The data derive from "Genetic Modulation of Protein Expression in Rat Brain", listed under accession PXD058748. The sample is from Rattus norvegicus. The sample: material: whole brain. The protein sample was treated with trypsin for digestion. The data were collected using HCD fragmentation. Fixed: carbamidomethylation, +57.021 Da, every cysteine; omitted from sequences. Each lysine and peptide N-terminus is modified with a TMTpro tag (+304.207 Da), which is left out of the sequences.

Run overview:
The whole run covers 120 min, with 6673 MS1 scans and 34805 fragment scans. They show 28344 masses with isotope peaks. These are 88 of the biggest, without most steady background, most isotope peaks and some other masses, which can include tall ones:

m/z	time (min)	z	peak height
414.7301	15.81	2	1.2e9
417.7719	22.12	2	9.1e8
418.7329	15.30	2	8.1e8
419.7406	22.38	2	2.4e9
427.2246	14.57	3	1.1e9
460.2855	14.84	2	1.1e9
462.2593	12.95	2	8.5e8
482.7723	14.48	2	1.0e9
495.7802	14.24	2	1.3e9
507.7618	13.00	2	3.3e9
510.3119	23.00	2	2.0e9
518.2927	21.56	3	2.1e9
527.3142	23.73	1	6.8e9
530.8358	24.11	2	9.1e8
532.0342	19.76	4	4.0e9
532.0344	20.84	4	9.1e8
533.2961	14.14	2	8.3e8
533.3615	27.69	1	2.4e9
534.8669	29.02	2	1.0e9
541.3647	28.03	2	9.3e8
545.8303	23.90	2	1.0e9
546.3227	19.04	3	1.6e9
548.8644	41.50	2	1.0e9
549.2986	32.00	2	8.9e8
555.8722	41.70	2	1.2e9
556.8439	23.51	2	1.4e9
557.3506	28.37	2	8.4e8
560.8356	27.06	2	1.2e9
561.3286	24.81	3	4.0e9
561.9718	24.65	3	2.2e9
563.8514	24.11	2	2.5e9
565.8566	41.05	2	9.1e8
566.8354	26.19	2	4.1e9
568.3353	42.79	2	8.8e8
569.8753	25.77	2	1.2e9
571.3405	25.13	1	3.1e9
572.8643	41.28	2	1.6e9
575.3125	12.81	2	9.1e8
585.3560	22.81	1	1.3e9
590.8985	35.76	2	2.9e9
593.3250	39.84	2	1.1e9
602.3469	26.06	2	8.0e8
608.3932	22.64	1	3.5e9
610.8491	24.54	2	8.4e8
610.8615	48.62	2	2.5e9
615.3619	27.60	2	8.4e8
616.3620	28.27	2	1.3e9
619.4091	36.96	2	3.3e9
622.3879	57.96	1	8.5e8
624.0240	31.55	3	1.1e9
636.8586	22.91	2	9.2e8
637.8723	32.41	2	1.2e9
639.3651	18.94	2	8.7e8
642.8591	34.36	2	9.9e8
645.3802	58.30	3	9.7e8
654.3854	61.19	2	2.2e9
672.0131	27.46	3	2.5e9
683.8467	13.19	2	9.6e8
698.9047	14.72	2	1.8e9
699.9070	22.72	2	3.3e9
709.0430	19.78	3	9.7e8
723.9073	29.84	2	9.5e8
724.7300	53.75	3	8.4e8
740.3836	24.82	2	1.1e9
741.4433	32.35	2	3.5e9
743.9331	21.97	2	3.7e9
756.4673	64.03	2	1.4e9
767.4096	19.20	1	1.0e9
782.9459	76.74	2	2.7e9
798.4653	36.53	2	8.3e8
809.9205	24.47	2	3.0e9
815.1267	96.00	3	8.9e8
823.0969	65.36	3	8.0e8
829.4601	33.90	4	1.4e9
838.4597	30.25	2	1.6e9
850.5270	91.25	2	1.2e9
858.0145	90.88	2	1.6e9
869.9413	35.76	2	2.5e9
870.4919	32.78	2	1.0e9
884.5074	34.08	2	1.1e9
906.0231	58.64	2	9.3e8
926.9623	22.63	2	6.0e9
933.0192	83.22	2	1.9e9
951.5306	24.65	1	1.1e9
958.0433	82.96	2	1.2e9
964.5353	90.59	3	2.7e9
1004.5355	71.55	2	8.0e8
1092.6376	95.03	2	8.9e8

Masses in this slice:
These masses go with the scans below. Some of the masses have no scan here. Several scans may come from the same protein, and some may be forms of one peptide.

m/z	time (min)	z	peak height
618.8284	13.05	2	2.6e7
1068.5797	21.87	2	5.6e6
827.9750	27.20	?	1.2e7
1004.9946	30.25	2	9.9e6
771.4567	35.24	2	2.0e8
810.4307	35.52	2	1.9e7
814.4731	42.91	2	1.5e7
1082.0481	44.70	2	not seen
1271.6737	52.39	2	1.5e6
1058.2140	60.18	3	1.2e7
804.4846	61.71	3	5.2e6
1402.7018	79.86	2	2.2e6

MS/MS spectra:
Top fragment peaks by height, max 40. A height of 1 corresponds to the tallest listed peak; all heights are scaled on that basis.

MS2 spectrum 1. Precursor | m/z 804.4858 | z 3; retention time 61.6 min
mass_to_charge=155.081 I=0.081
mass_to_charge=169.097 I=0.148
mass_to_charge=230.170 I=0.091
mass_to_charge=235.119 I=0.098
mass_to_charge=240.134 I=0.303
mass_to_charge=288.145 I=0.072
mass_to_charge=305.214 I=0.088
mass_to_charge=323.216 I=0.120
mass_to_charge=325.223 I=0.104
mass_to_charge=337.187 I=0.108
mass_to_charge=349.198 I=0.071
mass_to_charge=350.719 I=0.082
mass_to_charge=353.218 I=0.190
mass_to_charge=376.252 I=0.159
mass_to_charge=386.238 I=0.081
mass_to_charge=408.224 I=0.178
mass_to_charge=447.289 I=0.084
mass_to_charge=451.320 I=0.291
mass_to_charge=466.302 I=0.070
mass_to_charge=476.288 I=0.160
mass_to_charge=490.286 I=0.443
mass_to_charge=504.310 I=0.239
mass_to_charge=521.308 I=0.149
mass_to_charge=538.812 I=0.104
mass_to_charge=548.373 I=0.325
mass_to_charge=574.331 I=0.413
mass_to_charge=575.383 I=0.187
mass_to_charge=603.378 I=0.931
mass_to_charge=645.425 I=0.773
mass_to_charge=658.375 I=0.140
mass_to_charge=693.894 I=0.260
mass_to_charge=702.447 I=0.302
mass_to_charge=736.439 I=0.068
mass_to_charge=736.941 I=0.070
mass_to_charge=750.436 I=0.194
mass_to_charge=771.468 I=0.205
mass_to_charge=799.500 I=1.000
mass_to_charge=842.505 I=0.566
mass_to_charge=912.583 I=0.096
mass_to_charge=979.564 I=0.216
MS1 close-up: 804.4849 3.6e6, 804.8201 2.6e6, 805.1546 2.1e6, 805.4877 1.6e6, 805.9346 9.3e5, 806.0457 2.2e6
Fragment ions:
451.320 → y1
548.373 → y2
645.425 → y3
323.216 → y3++
702.447 → y4
799.500 → y5
912.583 → y6
376.252 → b1
447.289 → b2
504.310 → b3
603.378 → b4
771.468 → b6
842.505 → b7
979.564 → b8
490.286 → b8++
538.812 → b9++
574.331 → b10++
658.375 → b12++
693.894 → b13++
750.436 → b14++
575.383 → a4
155.081 → PG internal
169.097 → PA internal
235.119 → HP internal
240.134 → PAA internal
337.187 → PAPA internal
353.218 → PAAL internal
408.224 → PAPAA internal
466.302 → PAALL internal
521.308 → PAPAAL internal
305.214 → intact tag
Candidate sequences:
#1 AAGVPAAHPAPAALLPGPPK | 99%
Protein: Neuronal tyrosine-phosphorylated phosphoinositide-3-kinase adaptor 1 (Nyap1, D3ZDP7)

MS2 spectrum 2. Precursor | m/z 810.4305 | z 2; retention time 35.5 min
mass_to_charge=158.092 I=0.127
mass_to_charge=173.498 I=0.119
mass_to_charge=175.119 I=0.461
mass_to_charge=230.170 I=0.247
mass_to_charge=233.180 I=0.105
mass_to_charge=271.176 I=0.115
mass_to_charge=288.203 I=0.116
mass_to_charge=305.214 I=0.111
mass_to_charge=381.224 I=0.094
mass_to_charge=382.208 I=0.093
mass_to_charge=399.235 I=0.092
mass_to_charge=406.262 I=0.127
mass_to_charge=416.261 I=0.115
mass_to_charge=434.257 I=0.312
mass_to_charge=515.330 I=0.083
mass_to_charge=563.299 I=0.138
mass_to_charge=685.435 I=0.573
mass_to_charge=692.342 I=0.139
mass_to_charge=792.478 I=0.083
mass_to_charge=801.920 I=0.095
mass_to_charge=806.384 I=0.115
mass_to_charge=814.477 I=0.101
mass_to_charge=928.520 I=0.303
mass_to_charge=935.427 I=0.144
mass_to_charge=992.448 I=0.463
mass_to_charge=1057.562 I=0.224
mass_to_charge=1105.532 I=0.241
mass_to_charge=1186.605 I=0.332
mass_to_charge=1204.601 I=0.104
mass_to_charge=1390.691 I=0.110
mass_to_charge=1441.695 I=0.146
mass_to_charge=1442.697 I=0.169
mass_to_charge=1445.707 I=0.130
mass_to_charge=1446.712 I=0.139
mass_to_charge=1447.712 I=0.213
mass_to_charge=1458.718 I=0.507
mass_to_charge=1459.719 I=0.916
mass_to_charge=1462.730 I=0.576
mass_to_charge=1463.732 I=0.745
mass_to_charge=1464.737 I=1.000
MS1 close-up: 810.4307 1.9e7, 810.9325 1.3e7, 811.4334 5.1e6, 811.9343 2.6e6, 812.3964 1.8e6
Fragment ions:
175.119 → y1
288.203 → y2
416.261 → y3
515.330 → y4
685.435 → y6
814.477 → y7
928.520 → y8
1057.562 → y9
1186.605 → y10
434.257 → b1
563.299 → b2
692.342 → b3
806.384 → b4
935.427 → b5
992.448 → b6
1105.532 → b7
1204.601 → b8
158.092 → y1-NH3
271.176 → y2-NH3
399.235 → y3-NH3
406.262 → a1
801.920 → parent-NH3++
305.214 → intact tag
Candidate sequences:
#1 EEENEGIVQLR | 99%
Protein: Cullin-5 (Cul5, Q9JJ31)

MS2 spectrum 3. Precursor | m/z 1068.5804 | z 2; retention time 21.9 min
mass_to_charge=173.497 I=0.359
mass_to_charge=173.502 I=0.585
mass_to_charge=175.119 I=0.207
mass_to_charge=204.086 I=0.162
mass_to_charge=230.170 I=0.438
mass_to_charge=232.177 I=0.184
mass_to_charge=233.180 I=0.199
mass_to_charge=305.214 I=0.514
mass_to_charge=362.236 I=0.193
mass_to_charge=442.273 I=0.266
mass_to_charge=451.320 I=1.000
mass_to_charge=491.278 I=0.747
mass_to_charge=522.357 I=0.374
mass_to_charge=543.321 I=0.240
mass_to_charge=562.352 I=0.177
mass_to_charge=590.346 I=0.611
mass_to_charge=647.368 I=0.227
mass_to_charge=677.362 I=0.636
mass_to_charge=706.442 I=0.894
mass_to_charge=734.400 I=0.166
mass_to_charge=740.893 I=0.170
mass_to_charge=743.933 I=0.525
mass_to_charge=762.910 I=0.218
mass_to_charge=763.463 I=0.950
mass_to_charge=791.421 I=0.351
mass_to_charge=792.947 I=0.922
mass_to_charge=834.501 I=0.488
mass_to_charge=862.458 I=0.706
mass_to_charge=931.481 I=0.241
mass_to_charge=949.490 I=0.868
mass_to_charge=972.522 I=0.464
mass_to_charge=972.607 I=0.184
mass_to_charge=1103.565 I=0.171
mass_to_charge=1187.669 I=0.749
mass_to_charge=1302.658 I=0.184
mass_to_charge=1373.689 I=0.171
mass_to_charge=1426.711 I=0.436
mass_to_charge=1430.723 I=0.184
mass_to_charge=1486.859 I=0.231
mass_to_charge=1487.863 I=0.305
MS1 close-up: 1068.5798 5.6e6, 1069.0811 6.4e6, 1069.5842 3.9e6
Fragment ions:
451.320 → y1
522.357 → y2
706.442 → y4
763.463 → y5
834.501 → y6
1187.669 → y10
362.236 → b1
491.278 → b2
590.346 → b3
647.368 → b4
734.400 → b5
791.421 → b6
862.458 → b7
949.490 → b8
1103.565 → b10
1302.658 → b12
1373.689 → b13
1430.723 → b14
931.481 → b8-H2O
562.352 → a3
305.214 → intact tag
Candidate sequences:
#1 GEVGSGASPGAQAGPSAK | 99%
Protein: Ubiquitin carboxyl-terminal hydrolase 19 (Usp19, Q6J1Y9)

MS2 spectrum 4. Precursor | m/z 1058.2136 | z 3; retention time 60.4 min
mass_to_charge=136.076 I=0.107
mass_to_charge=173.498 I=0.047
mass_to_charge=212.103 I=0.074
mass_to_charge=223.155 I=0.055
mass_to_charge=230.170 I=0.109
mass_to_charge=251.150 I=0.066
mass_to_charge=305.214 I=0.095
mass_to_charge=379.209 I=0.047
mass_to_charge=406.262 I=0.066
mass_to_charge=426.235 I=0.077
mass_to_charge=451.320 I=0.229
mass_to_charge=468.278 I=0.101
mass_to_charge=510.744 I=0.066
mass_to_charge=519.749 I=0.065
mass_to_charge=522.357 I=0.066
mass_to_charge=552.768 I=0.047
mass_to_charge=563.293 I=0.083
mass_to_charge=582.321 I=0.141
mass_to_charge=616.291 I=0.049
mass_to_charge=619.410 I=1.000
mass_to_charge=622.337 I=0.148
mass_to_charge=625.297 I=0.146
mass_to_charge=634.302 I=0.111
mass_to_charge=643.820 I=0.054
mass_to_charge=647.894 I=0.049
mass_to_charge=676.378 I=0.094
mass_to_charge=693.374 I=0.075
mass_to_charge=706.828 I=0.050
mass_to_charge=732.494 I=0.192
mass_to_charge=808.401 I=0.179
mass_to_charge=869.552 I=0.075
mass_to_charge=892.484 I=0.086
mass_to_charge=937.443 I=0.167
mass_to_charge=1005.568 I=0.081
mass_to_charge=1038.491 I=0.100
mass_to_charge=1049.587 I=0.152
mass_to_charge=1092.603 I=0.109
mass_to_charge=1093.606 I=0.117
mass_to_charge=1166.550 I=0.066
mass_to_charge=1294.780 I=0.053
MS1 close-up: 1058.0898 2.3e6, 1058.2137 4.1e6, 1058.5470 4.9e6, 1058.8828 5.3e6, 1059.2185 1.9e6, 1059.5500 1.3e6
Fragment ions:
451.320 → y1
522.357 → y2
619.410 → y3
732.494 → y4
869.552 → y5
1294.780 → y9
647.894 → y9++
406.262 → b1
622.337 → b3
693.374 → b4
808.401 → b5
937.443 → b6
1038.491 → b7
1166.550 → b8
223.155 → HL-CO internal
251.150 → HL internal
379.209 → LQH internal
426.235 → PSLQ internal
563.293 → PSLQH internal
676.378 → PSLQHL internal
136.076 → imm(Y)
305.214 → intact tag
Candidate sequences:
#1 TTDADETQTYYGVEPSLQHLPAK | 99%
Protein: Ermin (Ermn, Q5RJL0)

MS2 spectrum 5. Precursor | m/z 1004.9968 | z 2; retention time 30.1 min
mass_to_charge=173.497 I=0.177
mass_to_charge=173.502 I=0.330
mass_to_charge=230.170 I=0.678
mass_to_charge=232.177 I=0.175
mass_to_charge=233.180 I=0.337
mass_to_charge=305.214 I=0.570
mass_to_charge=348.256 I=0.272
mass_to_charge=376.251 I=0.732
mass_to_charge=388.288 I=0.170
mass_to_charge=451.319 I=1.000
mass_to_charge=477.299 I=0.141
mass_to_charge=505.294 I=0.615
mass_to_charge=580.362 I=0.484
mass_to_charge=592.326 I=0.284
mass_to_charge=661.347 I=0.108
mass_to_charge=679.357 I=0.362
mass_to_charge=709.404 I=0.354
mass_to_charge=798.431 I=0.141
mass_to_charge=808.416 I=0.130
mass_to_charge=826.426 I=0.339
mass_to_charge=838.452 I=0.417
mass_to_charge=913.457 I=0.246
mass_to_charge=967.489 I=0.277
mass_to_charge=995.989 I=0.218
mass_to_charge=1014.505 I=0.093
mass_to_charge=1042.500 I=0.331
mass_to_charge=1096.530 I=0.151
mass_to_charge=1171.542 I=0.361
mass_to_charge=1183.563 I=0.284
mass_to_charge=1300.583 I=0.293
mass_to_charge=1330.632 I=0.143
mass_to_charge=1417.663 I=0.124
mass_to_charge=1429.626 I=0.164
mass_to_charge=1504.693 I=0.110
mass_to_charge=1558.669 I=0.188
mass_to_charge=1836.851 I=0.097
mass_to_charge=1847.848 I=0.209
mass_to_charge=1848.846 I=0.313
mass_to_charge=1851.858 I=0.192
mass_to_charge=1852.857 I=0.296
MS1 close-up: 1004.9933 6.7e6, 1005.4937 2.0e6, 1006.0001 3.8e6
Fragment ions:
451.319 → y1
580.362 → y2
709.404 → y3
838.452 → y4
967.489 → y5
1096.530 → y6
1183.563 → y7
1330.632 → y8
1417.663 → y9
1504.693 → y10
376.251 → b1
505.294 → b2
592.326 → b3
679.357 → b4
826.426 → b5
913.457 → b6
1042.500 → b7
1171.542 → b8
1300.583 → b9
1429.626 → b10
1558.669 → b11
661.347 → b4-H2O
808.416 → b5-H2O
348.256 → a1
477.299 → a2
798.431 → a5
1014.505 → a7
995.989 → parent-H2O++
305.214 → intact tag
Candidate sequences:
#1 AESSFSEEEEEK | 99%
Protein: COMM domain containing 10 (Commd10, Q68FS9)

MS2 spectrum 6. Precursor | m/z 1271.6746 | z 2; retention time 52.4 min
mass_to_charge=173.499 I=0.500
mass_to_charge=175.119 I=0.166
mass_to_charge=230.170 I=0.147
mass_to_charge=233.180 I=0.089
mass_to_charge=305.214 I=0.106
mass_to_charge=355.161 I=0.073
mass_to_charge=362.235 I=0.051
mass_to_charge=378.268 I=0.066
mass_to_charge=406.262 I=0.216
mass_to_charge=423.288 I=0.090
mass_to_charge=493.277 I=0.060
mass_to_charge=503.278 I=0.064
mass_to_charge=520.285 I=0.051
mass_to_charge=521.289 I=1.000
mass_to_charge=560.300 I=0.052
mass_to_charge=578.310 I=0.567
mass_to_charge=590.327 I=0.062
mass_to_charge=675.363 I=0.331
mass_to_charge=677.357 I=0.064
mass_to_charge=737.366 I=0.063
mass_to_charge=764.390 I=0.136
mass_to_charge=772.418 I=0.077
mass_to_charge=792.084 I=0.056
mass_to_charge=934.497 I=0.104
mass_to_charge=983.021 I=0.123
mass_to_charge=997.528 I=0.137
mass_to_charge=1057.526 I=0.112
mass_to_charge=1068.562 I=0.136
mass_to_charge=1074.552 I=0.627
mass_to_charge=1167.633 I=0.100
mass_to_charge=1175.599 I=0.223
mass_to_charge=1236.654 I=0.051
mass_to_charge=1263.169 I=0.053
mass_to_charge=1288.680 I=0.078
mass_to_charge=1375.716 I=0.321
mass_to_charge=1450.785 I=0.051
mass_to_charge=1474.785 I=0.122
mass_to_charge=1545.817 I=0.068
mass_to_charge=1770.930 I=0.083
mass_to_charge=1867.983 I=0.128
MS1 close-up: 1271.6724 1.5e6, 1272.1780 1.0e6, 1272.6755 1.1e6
Fragment ions:
175.119 → y1
590.327 → y5
677.357 → y6
764.390 → y7
1074.552 → y11
1175.599 → y12
1288.680 → y13
1375.716 → y14
1474.785 → y15
1545.817 → y16
1770.930 → y18
1867.983 → y19
934.497 → y19++
983.021 → y20++
406.262 → b1
521.289 → b2
578.310 → b3
675.363 → b4
772.418 → b5
997.528 → b7
1068.562 → b8
1167.633 → b9
1057.526 → y11-NH3
503.278 → b2-H2O
560.300 → b3-H2O
1236.654 → b10-H2O
1450.785 → b12-H2O
378.268 → a1
1263.169 → parent-NH3++
493.277 → PPQAV internal
305.214 → intact tag
Candidate sequences:
#1 TDGPPPQAVSLTPGGVSSSTLNR | 99%
Protein: Endothelial cell-selective adhesion molecule (Esam, Q6AYD4)

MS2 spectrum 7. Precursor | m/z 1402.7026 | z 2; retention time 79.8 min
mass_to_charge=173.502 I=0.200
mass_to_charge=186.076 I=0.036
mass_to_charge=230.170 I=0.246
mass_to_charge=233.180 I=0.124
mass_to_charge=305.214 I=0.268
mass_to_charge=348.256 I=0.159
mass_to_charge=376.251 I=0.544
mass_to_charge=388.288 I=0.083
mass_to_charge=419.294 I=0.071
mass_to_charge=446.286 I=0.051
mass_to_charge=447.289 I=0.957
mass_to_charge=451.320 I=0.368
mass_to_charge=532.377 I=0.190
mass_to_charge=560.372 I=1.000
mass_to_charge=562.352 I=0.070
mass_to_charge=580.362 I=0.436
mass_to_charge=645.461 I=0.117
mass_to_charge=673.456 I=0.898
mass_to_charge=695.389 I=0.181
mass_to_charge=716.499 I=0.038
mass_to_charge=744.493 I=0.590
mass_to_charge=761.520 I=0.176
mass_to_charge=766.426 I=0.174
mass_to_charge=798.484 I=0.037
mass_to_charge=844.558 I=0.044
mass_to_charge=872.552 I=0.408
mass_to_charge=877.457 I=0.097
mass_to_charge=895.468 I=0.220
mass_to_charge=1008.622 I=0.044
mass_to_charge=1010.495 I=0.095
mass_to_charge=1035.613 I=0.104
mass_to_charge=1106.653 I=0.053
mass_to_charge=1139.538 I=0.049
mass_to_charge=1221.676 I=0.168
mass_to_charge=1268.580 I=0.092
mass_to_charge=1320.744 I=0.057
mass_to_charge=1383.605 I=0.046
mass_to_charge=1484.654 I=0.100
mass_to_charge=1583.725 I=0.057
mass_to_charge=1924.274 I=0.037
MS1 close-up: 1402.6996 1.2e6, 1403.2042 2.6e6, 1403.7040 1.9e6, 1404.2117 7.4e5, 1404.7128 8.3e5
Fragment ions:
451.320 → y1
580.362 → y2
695.389 → y3
766.426 → y4
895.468 → y5
1010.495 → y6
1139.538 → y7
1268.580 → y8
1383.605 → y9
1484.654 → y10
1583.725 → y11
376.251 → b1
447.289 → b2
560.372 → b3
673.456 → b4
744.493 → b5
872.552 → b6
1035.613 → b7
1106.653 → b8
1221.676 → b9
1320.744 → b10
562.352 → y2-H2O
877.457 → y5-H2O
348.256 → a1
419.294 → a2
532.377 → a3
645.461 → a4
716.499 → a5
844.558 → a6
305.214 → intact tag
Candidate sequences:
#1 AALLAQYADVTDEEDEADEK | 99%
Protein: Coiled-coil domain-containing protein 43 (Ccdc43, Q5BK07)

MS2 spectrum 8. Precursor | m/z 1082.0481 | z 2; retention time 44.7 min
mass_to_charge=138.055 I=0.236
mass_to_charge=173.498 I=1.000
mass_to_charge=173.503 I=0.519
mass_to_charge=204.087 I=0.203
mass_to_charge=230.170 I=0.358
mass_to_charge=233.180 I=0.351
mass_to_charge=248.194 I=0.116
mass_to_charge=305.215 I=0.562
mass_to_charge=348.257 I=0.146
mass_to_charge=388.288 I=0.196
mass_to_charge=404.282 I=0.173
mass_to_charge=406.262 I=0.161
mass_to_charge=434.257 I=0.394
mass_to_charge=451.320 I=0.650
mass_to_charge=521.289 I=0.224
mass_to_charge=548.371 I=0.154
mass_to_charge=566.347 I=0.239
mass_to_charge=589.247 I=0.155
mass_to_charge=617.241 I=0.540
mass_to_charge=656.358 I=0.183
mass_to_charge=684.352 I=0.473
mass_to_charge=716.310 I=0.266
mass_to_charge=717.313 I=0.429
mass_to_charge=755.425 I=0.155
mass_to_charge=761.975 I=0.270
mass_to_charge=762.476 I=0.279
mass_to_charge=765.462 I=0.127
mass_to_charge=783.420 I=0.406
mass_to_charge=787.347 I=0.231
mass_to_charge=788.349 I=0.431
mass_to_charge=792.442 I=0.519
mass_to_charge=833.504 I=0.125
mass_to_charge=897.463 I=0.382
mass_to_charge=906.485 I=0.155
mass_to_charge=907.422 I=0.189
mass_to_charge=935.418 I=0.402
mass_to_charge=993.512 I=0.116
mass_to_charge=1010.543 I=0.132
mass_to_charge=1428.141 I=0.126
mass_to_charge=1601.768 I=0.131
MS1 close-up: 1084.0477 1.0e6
Fragment ions:
451.320 → y1
566.347 → y2
792.442 → y4
906.485 → y5
993.512 → y6
434.257 → b1
521.289 → b2
684.352 → b3
783.420 → b4
897.463 → b5
1010.543 → b6
406.262 → a1
656.358 → a3
755.425 → a4
305.215 → intact tag
Candidate sequences:
#1 ESYVNLCSNPEDK | 99%
Protein: Cullin-5 (Cul5, Q9JJ31)

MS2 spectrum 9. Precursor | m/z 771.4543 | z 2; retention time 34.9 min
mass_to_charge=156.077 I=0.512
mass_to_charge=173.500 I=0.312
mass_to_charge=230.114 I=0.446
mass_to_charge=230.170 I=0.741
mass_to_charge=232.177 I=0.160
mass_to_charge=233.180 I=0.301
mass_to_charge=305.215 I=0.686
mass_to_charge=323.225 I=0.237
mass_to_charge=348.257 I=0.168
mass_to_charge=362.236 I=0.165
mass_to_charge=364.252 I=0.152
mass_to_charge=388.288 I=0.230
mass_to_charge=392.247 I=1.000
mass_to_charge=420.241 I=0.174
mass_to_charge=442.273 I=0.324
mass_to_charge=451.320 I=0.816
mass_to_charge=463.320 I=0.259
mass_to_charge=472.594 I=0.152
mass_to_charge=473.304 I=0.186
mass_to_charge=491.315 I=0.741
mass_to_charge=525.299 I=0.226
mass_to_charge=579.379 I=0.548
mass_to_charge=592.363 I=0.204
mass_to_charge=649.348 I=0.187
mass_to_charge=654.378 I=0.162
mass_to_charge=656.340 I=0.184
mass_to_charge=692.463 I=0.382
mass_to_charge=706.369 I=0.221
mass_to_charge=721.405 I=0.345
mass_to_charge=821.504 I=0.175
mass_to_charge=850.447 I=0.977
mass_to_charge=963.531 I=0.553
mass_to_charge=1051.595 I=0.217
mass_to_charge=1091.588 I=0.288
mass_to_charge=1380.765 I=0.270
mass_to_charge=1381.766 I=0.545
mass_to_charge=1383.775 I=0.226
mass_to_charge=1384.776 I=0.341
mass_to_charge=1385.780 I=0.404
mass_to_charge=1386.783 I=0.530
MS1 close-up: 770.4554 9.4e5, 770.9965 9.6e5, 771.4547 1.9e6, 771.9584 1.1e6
Fragment ions:
451.320 → y1
579.379 → y2
692.463 → y3
821.504 → y4
1051.595 → y6
392.247 → b1
491.315 → b2
592.363 → b3
721.405 → b4
850.447 → b5
963.531 → b6
1091.588 → b7
473.304 → b2-H2O
364.252 → a1
463.320 → a2
305.215 → intact tag
Candidate sequences:
#1 SVTEEIQK | 99%
Protein: FYVE, RhoGEF and PH domain-containing protein 4 (Fgd4, O88387)

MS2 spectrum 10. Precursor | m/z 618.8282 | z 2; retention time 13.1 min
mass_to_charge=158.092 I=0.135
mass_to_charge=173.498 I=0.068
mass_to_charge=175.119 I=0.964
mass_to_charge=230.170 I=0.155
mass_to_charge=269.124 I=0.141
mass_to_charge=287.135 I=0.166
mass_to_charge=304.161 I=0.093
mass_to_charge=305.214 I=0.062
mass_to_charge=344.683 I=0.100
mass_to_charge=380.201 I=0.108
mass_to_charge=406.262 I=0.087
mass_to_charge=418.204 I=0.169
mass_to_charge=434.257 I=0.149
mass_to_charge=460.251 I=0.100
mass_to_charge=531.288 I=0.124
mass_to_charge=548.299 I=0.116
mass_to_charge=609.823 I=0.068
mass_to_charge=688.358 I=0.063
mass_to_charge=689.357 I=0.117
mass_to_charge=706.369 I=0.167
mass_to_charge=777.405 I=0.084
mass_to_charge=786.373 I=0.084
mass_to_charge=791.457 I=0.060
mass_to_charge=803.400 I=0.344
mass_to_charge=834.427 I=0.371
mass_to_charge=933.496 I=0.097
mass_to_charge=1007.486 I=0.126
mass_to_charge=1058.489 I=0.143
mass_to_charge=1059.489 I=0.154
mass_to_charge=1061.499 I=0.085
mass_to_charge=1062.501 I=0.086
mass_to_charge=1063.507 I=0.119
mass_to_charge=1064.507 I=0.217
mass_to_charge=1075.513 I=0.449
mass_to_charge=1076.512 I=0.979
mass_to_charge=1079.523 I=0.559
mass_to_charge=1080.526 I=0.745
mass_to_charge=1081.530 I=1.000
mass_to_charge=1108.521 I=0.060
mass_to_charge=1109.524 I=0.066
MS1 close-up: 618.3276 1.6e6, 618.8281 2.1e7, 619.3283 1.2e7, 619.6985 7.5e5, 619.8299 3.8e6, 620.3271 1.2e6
Fragment ions:
175.119 → y1
304.161 → y2
460.251 → y4
531.288 → y5
689.357 → y7
803.400 → y8
434.257 → b1
548.299 → b2
706.369 → b4
777.405 → b5
834.427 → b6
933.496 → b7
158.092 → y1-NH3
287.135 → y2-NH3
786.373 → y8-NH3
688.358 → b4-H2O
406.262 → a1
609.823 → parent-H2O++
305.214 → intact tag
Candidate sequences:
#1 ENASAGVER | 99%
Protein: Ras-related protein Rab-13 (Rab13, P35286)

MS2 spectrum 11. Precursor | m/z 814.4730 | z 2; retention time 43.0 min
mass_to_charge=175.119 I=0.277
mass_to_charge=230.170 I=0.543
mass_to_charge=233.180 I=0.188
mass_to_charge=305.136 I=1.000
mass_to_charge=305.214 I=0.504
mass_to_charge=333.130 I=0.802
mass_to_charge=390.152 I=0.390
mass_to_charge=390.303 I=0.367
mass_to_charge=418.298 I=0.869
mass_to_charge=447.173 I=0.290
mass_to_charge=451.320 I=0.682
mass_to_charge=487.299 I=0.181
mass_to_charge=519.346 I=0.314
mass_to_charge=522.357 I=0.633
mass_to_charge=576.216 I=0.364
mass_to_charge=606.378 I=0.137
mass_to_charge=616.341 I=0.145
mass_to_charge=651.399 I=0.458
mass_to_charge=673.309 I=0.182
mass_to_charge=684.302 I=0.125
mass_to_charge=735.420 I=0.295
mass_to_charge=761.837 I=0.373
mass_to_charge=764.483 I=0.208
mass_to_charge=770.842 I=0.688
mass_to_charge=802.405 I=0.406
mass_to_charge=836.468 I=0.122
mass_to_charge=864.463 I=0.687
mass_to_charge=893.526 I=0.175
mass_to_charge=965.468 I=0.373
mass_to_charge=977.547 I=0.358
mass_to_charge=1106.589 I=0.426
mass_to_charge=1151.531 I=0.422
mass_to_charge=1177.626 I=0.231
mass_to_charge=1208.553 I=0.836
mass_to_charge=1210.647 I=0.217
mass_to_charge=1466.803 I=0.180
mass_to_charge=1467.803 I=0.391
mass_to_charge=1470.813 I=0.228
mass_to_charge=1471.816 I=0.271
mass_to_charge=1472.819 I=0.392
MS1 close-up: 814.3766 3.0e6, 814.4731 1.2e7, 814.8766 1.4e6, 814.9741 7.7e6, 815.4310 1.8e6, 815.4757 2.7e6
Fragment ions:
451.320 → y1
522.357 → y2
651.399 → y3
764.483 → y4
893.526 → y5
1210.647 → y8
418.298 → b1
519.346 → b2
606.378 → b3
735.420 → b4
864.463 → b5
977.547 → b6
1106.589 → b7
1177.626 → b8
390.303 → a1
836.468 → a5
447.173 → TSEE internal
305.214 → intact tag
Candidate sequences:
#1 LTSEEIEAK | 99%
Protein: Cullin-5 (Cul5, Q9JJ31)

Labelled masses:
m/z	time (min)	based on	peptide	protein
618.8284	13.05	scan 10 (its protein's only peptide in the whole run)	ENASAGVER	Rab13 (rests on one peptide)
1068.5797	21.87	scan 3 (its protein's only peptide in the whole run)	GEVGSGASPGAQAGPSAK	Usp19 (rests on one peptide)
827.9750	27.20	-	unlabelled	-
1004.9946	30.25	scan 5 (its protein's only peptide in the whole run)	AESSFSEEEEEK	Commd10 (rests on one peptide)
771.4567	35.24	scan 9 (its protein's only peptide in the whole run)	SVTEEIQK	Fgd4 (rests on one peptide)
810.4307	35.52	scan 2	EEENEGIVQLR	Cul5
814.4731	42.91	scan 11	LTSEEIEAK	Cul5
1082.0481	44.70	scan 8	ESYVNLCSNPEDK	Cul5
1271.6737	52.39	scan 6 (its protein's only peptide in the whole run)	TDGPPPQAVSLTPGGVSSSTLNR	Esam (rests on one peptide)
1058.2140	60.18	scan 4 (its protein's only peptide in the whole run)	TTDADETQTYYGVEPSLQHLPAK	Ermn (rests on one peptide)
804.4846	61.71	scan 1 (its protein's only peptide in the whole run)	AAGVPAAHPAPAALLPGPPK	Nyap1 (rests on one peptide)
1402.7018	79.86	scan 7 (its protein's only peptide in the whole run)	AALLAQYADVTDEEDEADEK	Ccdc43 (rests on one peptide)

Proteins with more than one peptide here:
- Scans 2, 8 and 11: 3 peptides of Cullin-5 (Cul5, Q9JJ31). These scans cover residues 182-194, 425-433 and 701-711 of its 780 residues.